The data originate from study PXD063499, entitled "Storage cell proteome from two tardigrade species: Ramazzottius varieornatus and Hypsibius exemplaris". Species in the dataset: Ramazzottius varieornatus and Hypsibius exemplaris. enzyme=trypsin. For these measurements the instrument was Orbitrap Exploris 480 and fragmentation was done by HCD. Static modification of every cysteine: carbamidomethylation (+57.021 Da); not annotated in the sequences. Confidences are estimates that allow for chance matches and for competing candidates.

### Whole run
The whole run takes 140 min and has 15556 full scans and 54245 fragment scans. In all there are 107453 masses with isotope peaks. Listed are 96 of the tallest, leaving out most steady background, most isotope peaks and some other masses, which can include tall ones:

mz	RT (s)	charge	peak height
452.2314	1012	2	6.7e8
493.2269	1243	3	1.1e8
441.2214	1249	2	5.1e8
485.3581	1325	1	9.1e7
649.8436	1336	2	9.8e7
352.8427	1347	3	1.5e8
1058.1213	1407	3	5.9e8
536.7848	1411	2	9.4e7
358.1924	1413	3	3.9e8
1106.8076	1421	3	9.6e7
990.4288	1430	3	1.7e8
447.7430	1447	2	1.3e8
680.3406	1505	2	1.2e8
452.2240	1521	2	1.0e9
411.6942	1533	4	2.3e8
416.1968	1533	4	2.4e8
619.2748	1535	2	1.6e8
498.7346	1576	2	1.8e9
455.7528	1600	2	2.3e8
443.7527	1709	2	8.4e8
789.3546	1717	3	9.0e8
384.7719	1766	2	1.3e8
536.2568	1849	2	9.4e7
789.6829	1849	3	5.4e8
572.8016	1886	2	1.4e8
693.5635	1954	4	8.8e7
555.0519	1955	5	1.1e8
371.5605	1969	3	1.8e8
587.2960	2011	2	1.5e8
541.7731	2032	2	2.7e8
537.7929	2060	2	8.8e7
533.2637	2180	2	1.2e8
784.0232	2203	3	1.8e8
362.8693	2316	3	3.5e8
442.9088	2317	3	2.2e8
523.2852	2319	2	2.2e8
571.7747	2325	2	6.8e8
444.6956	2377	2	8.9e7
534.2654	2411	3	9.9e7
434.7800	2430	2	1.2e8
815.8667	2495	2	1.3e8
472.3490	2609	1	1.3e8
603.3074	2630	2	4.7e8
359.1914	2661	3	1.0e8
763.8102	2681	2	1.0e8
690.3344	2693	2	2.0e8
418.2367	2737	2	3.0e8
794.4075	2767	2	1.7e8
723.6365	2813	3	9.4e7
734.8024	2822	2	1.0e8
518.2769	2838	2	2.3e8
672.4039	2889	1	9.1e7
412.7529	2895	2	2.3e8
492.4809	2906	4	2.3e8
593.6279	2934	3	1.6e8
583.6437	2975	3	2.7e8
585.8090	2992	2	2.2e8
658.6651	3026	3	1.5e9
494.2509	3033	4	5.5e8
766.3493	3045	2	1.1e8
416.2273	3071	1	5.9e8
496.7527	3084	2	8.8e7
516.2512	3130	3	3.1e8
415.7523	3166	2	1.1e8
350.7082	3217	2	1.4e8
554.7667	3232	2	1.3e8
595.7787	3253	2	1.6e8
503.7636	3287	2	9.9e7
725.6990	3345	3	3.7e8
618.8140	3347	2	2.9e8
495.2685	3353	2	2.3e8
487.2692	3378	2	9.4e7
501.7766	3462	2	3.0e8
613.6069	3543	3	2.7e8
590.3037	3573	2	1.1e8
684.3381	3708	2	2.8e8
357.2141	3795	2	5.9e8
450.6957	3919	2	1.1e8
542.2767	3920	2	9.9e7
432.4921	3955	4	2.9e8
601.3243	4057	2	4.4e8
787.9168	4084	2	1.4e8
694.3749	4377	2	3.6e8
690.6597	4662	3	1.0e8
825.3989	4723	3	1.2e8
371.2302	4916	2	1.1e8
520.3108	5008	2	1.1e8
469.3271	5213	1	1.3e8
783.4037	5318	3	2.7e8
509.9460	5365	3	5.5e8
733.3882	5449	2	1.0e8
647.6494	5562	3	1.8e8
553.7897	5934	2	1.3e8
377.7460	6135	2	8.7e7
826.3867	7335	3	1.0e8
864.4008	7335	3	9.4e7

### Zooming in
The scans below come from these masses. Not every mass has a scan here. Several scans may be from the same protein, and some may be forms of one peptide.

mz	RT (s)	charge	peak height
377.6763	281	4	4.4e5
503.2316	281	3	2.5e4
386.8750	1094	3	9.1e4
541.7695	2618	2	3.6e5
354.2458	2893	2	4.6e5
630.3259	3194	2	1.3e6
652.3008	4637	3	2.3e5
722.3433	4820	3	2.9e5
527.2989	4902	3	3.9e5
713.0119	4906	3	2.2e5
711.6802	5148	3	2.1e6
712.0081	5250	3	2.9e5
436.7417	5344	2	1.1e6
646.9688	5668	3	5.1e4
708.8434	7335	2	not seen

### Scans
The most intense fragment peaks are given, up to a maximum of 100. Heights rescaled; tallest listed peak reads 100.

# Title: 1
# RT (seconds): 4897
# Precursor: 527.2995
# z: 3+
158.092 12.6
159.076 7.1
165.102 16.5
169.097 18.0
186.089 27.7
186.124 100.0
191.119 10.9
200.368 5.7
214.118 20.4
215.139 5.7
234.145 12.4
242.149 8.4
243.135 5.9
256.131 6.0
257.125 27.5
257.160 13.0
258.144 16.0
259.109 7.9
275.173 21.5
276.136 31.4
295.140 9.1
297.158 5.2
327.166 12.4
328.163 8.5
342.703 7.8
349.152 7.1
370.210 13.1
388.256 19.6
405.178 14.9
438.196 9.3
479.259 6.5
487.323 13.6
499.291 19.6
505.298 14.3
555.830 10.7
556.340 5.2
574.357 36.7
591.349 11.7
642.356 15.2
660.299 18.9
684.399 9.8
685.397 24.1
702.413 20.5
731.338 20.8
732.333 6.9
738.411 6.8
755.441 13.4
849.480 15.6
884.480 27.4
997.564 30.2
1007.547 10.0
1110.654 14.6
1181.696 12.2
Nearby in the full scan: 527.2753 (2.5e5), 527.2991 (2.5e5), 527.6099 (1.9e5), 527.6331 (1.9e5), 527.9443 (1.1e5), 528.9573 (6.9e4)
ID: NVNAALLELHSIASK (99%)
From: Ferritin (RvY_09012-1, A0A1D1V7X6)
Ions assigned:
m/z 234.145: y2 +SK
m/z 505.298: y5 +SIA
m/z 642.356: y6 +H
m/z 755.441: y7 +L
m/z 884.480: y8 +E
m/z 997.564: y9 +L
m/z 499.291: y9^2+
m/z 1110.654: y10 +L
m/z 555.830: y10^2+
m/z 1181.696: y11 +A
m/z 591.349: y11^2+
m/z 214.118: b2 +NV
m/z 328.163: b3 +N
m/z 738.411: y7-NH3
m/z 186.124: a2
m/z 257.125: internal NAA
m/z 370.210: internal NAAL

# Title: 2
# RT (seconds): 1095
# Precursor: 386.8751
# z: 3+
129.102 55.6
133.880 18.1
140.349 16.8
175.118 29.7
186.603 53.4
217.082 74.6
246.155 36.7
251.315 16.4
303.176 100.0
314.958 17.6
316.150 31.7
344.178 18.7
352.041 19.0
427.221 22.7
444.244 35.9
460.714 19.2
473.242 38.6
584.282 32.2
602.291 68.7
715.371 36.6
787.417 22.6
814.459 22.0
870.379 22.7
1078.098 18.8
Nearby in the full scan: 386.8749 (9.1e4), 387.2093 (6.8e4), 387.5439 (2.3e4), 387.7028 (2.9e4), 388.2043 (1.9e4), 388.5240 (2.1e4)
ID: KSEVIETS(-18.01)GAR (75%); else KSEVIET(-18.01)SGAR (10%)
From: Ig-like domain-containing protein (BV898_04183, A0A1W0X3V1, Hypsibius exemplaris)
Ions assigned, taking the likeliest candidate:
m/z 175.118: y1 +R
m/z 246.155: y2 +A
m/z 303.176: y3 +G
m/z 186.603: y4^2+ +S(-18.01)
m/z 473.242: y5 +T
m/z 602.291: y6 +E
m/z 715.371: y7 +I
m/z 344.178: y10^3+ +SEV
m/z 444.244: b4
m/z 787.417: b7 +IET
m/z 584.282: y6-H2O
m/z 427.221: b4-NH3
m/z 217.082: internal SE
m/z 316.150: internal SEV

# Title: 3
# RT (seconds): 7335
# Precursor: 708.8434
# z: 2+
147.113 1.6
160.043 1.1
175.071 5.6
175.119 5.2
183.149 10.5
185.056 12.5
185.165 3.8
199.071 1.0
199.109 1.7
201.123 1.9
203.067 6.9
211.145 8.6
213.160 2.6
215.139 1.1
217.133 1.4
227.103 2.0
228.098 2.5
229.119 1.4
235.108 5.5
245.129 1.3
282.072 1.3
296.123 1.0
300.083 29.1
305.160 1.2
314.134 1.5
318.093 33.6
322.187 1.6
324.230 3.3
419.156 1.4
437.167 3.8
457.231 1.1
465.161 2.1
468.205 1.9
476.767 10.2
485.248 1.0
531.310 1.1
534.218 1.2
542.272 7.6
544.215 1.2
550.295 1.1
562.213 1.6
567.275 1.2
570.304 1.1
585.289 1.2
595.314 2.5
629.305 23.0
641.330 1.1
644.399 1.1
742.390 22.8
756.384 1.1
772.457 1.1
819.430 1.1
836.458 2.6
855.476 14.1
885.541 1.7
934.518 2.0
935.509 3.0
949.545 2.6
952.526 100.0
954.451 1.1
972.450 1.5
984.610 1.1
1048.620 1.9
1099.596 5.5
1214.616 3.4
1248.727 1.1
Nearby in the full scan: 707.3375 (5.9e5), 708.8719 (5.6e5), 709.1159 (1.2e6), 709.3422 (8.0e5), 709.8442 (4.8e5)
ID: DSDFPLLSGYFR (99%)
From: Uncharacterized protein (RvY_00340-1, A0A1D1UMX0)
Ions assigned:
m/z 175.119: y1 +R
m/z 322.187: y2 +F
m/z 485.248: y3 +Y
m/z 542.272: y4 +G
m/z 629.305: y5 +S
m/z 742.390: y6 +L
m/z 855.476: y7 +L
m/z 952.526: y8 +P
m/z 476.767: y8^2+
m/z 1099.596: y9 +F
m/z 550.295: y9^2+
m/z 1214.616: y10 +D
m/z 203.067: b2 +DS
m/z 318.093: b3 +D
m/z 465.161: b4 +F
m/z 562.213: b5 +P
m/z 305.160: y2-NH3
m/z 934.518: y8-H2O
m/z 185.056: b2-H2O
m/z 300.083: b3-H2O
m/z 175.071: a2
m/z 437.167: a4
m/z 534.218: a5
m/z 183.149: internal PL-CO
m/z 201.123: internal LS
m/z 211.145: internal PL
m/z 217.133: internal FP-CO
m/z 245.129: internal FP
m/z 324.230: internal PLL

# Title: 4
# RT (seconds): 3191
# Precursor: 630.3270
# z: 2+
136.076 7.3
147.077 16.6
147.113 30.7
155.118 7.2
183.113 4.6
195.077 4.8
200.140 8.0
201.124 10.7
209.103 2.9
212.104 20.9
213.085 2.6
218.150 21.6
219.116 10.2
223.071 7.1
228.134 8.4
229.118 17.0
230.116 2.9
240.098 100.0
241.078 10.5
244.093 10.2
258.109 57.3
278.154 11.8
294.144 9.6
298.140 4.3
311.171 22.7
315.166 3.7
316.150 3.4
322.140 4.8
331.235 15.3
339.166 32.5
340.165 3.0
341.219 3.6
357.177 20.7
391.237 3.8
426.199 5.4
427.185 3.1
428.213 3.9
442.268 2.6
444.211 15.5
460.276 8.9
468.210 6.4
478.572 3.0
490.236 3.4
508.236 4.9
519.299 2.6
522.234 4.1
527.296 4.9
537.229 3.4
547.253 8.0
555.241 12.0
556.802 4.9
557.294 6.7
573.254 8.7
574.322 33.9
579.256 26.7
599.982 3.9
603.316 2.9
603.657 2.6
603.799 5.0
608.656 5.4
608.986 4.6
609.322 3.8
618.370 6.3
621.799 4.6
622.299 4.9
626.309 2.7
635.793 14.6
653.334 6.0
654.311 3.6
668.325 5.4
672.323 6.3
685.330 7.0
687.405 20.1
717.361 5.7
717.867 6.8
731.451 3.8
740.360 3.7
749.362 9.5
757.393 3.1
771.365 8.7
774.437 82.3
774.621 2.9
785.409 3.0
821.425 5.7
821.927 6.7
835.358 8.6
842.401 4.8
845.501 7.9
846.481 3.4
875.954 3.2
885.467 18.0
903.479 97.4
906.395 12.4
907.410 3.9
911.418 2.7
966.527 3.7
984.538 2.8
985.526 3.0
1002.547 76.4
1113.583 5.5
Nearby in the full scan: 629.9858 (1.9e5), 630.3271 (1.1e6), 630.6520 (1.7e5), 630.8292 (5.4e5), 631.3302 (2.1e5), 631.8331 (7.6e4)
ID: EQVESINEIAK (99%)
From: Ferritin (RvY_09012-1, A0A1D1V7X6)
Ions assigned:
m/z 147.113: y1 +K
m/z 218.150: y2 +A
m/z 331.235: y3 +I
m/z 460.276: y4 +E
m/z 574.322: y5 +N
m/z 687.405: y6 +I
m/z 774.437: y7 +S
m/z 903.479: y8 +E
m/z 1002.547: y9 +V
m/z 258.109: b2 +EQ
m/z 357.177: b3 +V
m/z 573.254: b5 +ES
m/z 200.140: y2-H2O
m/z 201.124: y2-NH3
m/z 442.268: y4-H2O
m/z 557.294: y5-NH3
m/z 885.467: y8-H2O
m/z 984.538: y9-H2O
m/z 985.526: y9-NH3
m/z 1113.583: y10-NH3
m/z 556.802: y10-H2O^2+
m/z 240.098: b2-H2O
m/z 339.166: b3-H2O
m/z 468.210: b4-H2O
m/z 555.241: b5-H2O
m/z 668.325: b6-H2O
m/z 911.418: b8-H2O
m/z 230.116: a2
m/z 228.134: internal QV
m/z 229.118: internal VE
m/z 244.093: internal NE
m/z 298.140: internal VES-H2O
m/z 315.166: internal SIN
m/z 316.150: internal VES
m/z 428.213: internal NEIA
m/z 444.211: internal QVES

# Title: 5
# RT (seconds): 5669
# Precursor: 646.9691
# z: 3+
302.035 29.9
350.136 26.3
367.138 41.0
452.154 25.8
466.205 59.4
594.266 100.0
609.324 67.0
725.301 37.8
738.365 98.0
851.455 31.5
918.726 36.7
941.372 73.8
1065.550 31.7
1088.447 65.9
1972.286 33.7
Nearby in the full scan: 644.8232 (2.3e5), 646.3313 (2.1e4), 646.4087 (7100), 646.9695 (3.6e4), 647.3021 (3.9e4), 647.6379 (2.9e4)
ID: HNDVQMTDFLEGEYLK (99%)
From: Ferritin (RvY_09012-1, A0A1D1V7X6)
Ions assigned:
m/z 609.324: y5
m/z 738.365: y6 +E
m/z 851.455: y7 +L
m/z 367.138: b3 +HND
m/z 466.205: b4 +V
m/z 594.266: b5 +Q
m/z 725.301: b6 +M
m/z 941.372: b8 +TD
m/z 1088.447: b9 +F
m/z 350.136: internal GEY

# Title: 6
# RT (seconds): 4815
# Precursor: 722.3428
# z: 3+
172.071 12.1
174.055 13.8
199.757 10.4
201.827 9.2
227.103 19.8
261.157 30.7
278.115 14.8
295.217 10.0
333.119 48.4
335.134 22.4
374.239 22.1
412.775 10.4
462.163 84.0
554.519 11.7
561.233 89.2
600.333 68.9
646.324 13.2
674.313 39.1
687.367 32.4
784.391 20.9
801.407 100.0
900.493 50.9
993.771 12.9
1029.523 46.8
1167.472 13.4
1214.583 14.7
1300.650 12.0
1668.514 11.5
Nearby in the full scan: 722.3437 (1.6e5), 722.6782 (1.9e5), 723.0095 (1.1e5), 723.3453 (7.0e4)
ID: NW(+31.99)EVIYNGQEVNSPEINK (90%)
From: Uncharacterized protein (RvY_00340-1, A0A1D1UMX0)
Ions assigned:
m/z 261.157: y2 +NK
m/z 374.239: y3 +I
m/z 600.333: y5 +PE
m/z 687.367: y6 +S
m/z 801.407: y7 +N
m/z 900.493: y8 +V
m/z 1029.523: y9 +E
m/z 1214.583: y11 +GQ
m/z 333.119: b2 +NW(+31.99)
m/z 462.163: b3 +E
m/z 561.233: b4 +V
m/z 674.313: b5 +I
m/z 784.391: y7-NH3
m/z 646.324: a5
m/z 172.071: internal NG
m/z 227.103: internal PE
m/z 278.115: internal YN
m/z 335.134: internal YNG

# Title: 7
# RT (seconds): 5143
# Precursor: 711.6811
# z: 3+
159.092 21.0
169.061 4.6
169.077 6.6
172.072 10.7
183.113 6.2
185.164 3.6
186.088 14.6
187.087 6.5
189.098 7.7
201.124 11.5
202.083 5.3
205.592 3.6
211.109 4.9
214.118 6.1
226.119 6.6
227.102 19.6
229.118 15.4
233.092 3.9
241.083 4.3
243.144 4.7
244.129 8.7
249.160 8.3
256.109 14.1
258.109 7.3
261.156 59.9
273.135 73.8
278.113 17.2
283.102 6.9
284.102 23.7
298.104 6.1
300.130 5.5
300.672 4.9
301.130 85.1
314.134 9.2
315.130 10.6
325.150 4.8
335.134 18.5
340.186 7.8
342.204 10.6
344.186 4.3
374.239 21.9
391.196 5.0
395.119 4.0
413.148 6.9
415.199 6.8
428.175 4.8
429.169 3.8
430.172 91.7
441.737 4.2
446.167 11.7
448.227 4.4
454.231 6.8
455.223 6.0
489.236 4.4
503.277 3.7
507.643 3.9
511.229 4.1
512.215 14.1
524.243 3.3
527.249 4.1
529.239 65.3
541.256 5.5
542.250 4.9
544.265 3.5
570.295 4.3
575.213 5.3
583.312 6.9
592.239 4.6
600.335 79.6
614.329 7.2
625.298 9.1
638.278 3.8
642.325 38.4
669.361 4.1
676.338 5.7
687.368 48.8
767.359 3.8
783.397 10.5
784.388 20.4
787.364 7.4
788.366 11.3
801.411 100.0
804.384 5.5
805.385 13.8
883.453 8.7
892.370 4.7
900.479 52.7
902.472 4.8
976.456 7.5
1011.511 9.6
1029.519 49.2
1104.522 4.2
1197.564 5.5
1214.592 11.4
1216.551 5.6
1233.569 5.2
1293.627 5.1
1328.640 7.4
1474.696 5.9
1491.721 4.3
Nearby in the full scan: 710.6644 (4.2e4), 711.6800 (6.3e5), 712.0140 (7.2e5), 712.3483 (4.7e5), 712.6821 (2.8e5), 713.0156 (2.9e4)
Against scan 6, this peptide measures about 31.99 Da lighter. Recurring here: scan 6's y2, y3, y5, y6, y7, y8, y9 and y11. Shifted by that mass: that scan's b2 to 301.130, b3 to 430.172, b4 to 529.239, b5 to 642.325.
ID: NWEVIYNGQEVNSPEINK (99%)
From: Uncharacterized protein (RvY_00340-1, A0A1D1UMX0)
Ions assigned:
m/z 261.156: y2 +NK
m/z 374.239: y3 +I
m/z 503.277: y4 +E
m/z 600.335: y5 +P
m/z 300.672: y5^2+
m/z 687.368: y6 +S
m/z 344.186: y6^2+
m/z 801.411: y7 +N
m/z 900.479: y8 +V
m/z 1029.519: y9 +E
m/z 1214.592: y11 +GQ
m/z 1328.640: y12 +N
m/z 1491.721: y13 +Y
m/z 301.130: b2 +NW
m/z 430.172: b3 +E
m/z 529.239: b4 +V
m/z 642.325: b5 +I
m/z 805.385: b6 +Y
m/z 976.456: b8 +NG
m/z 1104.522: b9 +Q
m/z 1233.569: b10 +E
m/z 244.129: y2-NH3
m/z 243.144: y4-H2O^2+
m/z 583.312: y5-NH3
m/z 669.361: y6-H2O
m/z 783.397: y7-H2O
m/z 784.388: y7-NH3
m/z 883.453: y8-NH3
m/z 441.737: y8-H2O^2+
m/z 1011.511: y9-H2O
m/z 570.295: y10-H2O^2+
m/z 1197.564: y11-NH3
m/z 1474.696: y13-NH3
m/z 284.102: b2-NH3
m/z 413.148: b3-NH3
m/z 511.229: b4-H2O
m/z 512.215: b4-NH3
m/z 625.298: b5-NH3
m/z 787.364: b6-H2O
m/z 788.366: b6-NH3
m/z 273.135: a2
m/z 614.329: a5
m/z 172.072: internal NG
m/z 186.088: internal GQ
m/z 201.124: internal EV-CO
m/z 202.083: internal NS
m/z 211.109: internal EV-H2O
m/z 214.118: internal VN
m/z 227.102: internal PE
m/z 229.118: internal EV
m/z 258.109: internal QE
m/z 278.113: internal YN
m/z 300.130: internal NGQ
m/z 314.134: internal SPE
m/z 315.130: internal GQE
m/z 335.134: internal YNG
m/z 340.186: internal PEI
m/z 342.204: internal EVI
m/z 391.196: internal IYN
m/z 415.199: internal WEV
m/z 428.175: internal NSPE
m/z 454.231: internal PEIN
m/z 159.092: imm. W

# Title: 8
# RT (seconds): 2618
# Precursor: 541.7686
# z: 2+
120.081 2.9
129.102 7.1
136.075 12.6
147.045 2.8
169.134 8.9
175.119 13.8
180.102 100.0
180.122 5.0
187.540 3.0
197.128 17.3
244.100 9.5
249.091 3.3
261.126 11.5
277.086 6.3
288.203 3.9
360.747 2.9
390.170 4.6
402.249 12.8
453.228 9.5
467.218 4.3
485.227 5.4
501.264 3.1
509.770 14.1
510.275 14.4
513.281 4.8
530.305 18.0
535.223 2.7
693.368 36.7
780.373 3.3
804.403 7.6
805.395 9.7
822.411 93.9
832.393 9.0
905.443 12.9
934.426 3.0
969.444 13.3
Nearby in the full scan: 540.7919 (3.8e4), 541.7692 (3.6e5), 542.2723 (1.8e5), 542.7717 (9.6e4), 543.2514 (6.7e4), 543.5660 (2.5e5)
ID: LM(+15.99)EYQNLR (99%)
From: Ferritin (RvY_09012-1, A0A1D1V7X6)
Ions assigned:
m/z 175.119: y1 +R
m/z 288.203: y2 +L
m/z 402.249: y3 +N
m/z 530.305: y4 +Q
m/z 693.368: y5 +Y
m/z 822.411: y6 +E
m/z 969.444: y7 +M(+15.99)
m/z 485.227: y7^2+
m/z 261.126: b2 +LM(+15.99)
m/z 390.170: b3 +E
m/z 513.281: y4-NH3
m/z 804.403: y6-H2O
m/z 905.443: y7-CH4SO
m/z 453.228: y7-CH4SO^2+
m/z 197.128: b2-CH4SO
m/z 535.223: b4-H2O
m/z 509.770: parent-CH4SO^2+
m/z 249.091: internal M(+15.99)E-CO
m/z 277.086: internal M(+15.99)E
m/z 136.075: imm. Y
m/z 510.275: parent-CH4SO^2+ isotope

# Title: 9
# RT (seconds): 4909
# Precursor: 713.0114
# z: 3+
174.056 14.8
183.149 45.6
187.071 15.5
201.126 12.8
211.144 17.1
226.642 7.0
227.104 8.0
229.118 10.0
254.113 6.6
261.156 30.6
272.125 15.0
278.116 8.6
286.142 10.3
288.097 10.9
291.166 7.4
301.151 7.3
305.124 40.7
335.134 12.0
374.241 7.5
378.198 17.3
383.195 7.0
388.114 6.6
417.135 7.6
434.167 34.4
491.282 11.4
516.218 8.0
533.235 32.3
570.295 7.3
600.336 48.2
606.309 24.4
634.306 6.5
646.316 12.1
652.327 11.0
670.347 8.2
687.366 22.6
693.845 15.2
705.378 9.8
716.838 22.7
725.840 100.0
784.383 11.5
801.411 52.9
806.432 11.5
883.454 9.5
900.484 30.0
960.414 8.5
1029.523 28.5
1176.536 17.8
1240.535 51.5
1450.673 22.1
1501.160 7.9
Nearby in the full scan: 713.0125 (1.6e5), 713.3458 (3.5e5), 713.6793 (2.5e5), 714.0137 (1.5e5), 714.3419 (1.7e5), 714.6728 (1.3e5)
Against scan 7, this peptide measures about 3.99 Da heavier. Recurring here: scan 7's y2, y3, y5, y6, y7, y8 and y9. Moved by the same mass: scan 7's b2 to 305.124, b3 to 434.167, b4 to 533.235, b5 to 646.316.
ID: NW(+3.99)EVIYNGQEVNSPEINK (90%)
From: Uncharacterized protein (RvY_00340-1, A0A1D1UMX0)
Ions assigned:
m/z 261.156: y2 +NK
m/z 374.241: y3 +I
m/z 600.336: y5 +PE
m/z 687.366: y6 +S
m/z 801.411: y7 +N
m/z 900.484: y8 +V
m/z 1029.523: y9 +E
m/z 305.124: b2 +NW(+3.99)
m/z 434.167: b3 +E
m/z 533.235: b4 +V
m/z 646.316: b5 +I
m/z 1450.673: b12
m/z 670.347: y6-NH3
m/z 784.383: y7-NH3
m/z 883.454: y8-NH3
m/z 570.295: y10-H2O^2+
m/z 288.097: b2-NH3
m/z 201.126: internal EV-CO
m/z 227.104: internal PE
m/z 229.118: internal EV
m/z 278.116: internal YN
m/z 301.151: internal VNS
m/z 335.134: internal YNG

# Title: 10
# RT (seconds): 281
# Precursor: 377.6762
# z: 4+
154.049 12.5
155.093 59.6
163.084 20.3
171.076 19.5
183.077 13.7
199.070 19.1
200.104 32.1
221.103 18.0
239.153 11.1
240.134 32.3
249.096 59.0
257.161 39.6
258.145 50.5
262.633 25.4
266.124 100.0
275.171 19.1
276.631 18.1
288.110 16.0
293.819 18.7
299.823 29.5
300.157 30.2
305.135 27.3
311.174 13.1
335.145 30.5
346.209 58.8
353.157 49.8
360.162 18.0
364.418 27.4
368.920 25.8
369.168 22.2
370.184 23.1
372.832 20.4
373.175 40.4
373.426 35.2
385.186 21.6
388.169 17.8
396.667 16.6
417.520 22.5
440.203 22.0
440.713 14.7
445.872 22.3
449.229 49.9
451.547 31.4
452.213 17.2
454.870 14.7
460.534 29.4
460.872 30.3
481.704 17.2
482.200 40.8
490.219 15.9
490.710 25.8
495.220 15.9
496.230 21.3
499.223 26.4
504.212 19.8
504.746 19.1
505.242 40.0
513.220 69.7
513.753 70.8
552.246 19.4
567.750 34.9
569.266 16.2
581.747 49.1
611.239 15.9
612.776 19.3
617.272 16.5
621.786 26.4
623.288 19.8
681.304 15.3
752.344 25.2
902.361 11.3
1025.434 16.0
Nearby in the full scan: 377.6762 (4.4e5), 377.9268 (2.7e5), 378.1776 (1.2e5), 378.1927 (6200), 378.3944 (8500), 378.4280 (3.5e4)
ID: HQSEEEREHAQK (99%)
From: Ferritin (RvY_09012-1, A0A1D1V7X6)
Ions assigned:
m/z 275.171: y2 +QK
m/z 346.209: y3 +A
m/z 449.229: y7^2+
m/z 299.823: y7^3+
m/z 513.753: y8^2+ +E
m/z 621.786: y10^2+ +SE
m/z 266.124: b2 +HQ
m/z 353.157: b3 +S
m/z 482.200: b4 +E
m/z 611.239: b5 +E
m/z 1025.434: b8 +ERE
m/z 513.220: b8^2+
m/z 581.747: b9^2+ +H
m/z 388.169: b9^3+
m/z 617.272: b10^2+ +A
m/z 681.304: b11^2+ +Q
m/z 257.161: y2-H2O
m/z 258.145: y2-NH3
m/z 440.713: y7-NH3^2+
m/z 504.746: y8-H2O^2+
m/z 505.242: y8-NH3^2+
m/z 569.266: y9-H2O^2+
m/z 612.776: y10-H2O^2+
m/z 249.096: b2-NH3
m/z 335.145: b3-H2O
m/z 504.212: b8-H2O^2+
m/z 373.175: parent-H2O^4+
m/z 373.426: parent-NH3^4+
m/z 200.104: internal AQ
m/z 300.157: y7^3+ isotope

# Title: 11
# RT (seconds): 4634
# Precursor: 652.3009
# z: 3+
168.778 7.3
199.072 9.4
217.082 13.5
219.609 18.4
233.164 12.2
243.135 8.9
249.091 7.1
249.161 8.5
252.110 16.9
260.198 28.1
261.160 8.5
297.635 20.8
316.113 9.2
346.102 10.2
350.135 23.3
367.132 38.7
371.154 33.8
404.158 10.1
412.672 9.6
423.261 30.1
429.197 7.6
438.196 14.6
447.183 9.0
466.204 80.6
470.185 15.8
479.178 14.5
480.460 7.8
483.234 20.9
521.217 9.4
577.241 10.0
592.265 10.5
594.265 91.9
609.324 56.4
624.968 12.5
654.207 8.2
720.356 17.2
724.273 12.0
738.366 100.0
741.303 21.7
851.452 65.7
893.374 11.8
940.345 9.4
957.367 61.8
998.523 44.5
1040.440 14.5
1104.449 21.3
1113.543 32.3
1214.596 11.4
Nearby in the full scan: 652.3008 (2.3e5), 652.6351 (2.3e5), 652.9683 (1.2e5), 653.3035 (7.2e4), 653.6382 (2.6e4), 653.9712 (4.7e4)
Relative to scan 5, the neutral mass is about 16.00 Da heavier. Shared peaks include scan 5's b3, b4, b5, y5, y6 and y7. Moved by the same mass: that scan's b6 to 741.303, b8 to 957.367, b9 to 1104.449.
ID: HNDVQM(+15.99)TDFLEGEYLK (99%)
From: Ferritin (RvY_09012-1, A0A1D1V7X6)
Ions assigned:
m/z 260.198: y2 +LK
m/z 423.261: y3 +Y
m/z 609.324: y5 +GE
m/z 738.366: y6 +E
m/z 851.452: y7 +L
m/z 998.523: y8 +F
m/z 1113.543: y9 +D
m/z 1214.596: y10 +T
m/z 252.110: b2 +HN
m/z 367.132: b3 +D
m/z 466.204: b4 +V
m/z 594.265: b5 +Q
m/z 297.635: b5^2+
m/z 741.303: b6 +M(+15.99)
m/z 371.154: b6^2+
m/z 957.367: b8 +TD
m/z 1104.449: b9 +F
m/z 720.356: y6-H2O
m/z 577.241: b5-NH3
m/z 724.273: b6-NH3
m/z 412.672: b7-H2O^2+
m/z 893.374: b8-CH4SO
m/z 940.345: b8-NH3
m/z 470.185: b8-H2O^2+
m/z 1040.440: b9-CH4SO
m/z 199.072: internal TD-H2O
m/z 217.082: internal TD
m/z 233.164: internal FL-CO
m/z 243.135: internal LE
m/z 249.091: internal M(+15.99)T
m/z 261.160: internal FL
m/z 316.113: internal EGE
m/z 350.135: internal GEY
m/z 429.197: internal LEGE
m/z 479.178: internal EGEY

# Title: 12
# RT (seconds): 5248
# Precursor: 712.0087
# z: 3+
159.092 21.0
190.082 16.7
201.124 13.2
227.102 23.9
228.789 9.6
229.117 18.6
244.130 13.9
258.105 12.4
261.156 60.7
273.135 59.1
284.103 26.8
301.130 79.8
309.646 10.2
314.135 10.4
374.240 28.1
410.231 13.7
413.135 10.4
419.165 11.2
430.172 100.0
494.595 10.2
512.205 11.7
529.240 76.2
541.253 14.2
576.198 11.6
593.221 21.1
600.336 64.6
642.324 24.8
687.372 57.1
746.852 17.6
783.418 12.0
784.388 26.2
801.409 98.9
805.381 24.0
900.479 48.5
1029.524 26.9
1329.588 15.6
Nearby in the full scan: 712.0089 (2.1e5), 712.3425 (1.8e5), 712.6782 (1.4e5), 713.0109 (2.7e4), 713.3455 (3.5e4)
Relative to scan 7, the neutral mass is about 0.98 Da heavier. The peaks in common include scan 7's b6, y2, y3, y5, y6, y7, y8 and y9.
ID: NWEVIYN(+0.98)GQEVNSPEINK (85%)
From: Uncharacterized protein (RvY_00340-1, A0A1D1UMX0)
Ions assigned:
m/z 261.156: y2 +NK
m/z 374.240: y3 +I
m/z 600.336: y5 +PE
m/z 687.372: y6 +S
m/z 801.409: y7 +N
m/z 900.479: y8 +V
m/z 1029.524: y9 +E
m/z 746.852: y13^2+
m/z 301.130: b2 +NW
m/z 430.172: b3 +E
m/z 529.240: b4 +V
m/z 642.324: b5 +I
m/z 805.381: b6 +Y
m/z 244.130: y2-NH3
m/z 784.388: y7-NH3
m/z 284.103: b2-NH3
m/z 273.135: a2
m/z 201.124: internal EV-CO
m/z 227.102: internal PE
m/z 229.117: internal EV
m/z 314.135: internal SPE
m/z 159.092: imm. W

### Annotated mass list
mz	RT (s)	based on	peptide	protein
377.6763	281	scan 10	HQSEEEREHAQK	Ferritin (A0A1D1V7X6)
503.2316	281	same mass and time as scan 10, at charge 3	HQSEEEREHAQK	Ferritin (A0A1D1V7X6)
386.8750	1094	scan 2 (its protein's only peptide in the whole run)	KSEVIETS(-18.01)GAR (site uncertain)	Ig-like domain-containing protein (A0A1W0X3V1) (rests on one peptide)
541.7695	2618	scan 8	LM(+15.99)EYQNLR	Ferritin (A0A1D1V7X6)
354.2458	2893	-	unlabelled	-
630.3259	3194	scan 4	EQVESINEIAK	Ferritin (A0A1D1V7X6)
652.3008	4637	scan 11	HNDVQM(+15.99)TDFLEGEYLK	Ferritin (A0A1D1V7X6)
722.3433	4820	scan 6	NW(+31.99)EVIYNGQEVNSPEINK	Uncharacterized protein (A0A1D1UMX0)
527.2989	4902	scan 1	NVNAALLELHSIASK	Ferritin (A0A1D1V7X6)
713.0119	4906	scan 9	NW(+3.99)EVIYNGQEVNSPEINK	Uncharacterized protein (A0A1D1UMX0)
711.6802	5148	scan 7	NWEVIYNGQEVNSPEINK	Uncharacterized protein (A0A1D1UMX0)
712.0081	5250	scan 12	NWEVIYN(+0.98)GQEVNSPEINK	Uncharacterized protein (A0A1D1UMX0)
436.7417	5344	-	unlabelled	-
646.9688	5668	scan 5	HNDVQMTDFLEGEYLK	Ferritin (A0A1D1V7X6)
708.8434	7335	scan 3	DSDFPLLSGYFR	Uncharacterized protein (A0A1D1UMX0)

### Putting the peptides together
- Scans 1, 4, 5, 8, 10 and 11: 5 peptides of Ferritin (RvY_09012-1, A0A1D1V7X6). These scans cover residues 59-78 and 111-152 of its 179 residues.
- Scans 3, 6, 7, 9 and 12: 2 peptides of Uncharacterized protein (RvY_00340-1, A0A1D1UMX0). These scans cover residues 29-40 and 93-110 of its 212 residues.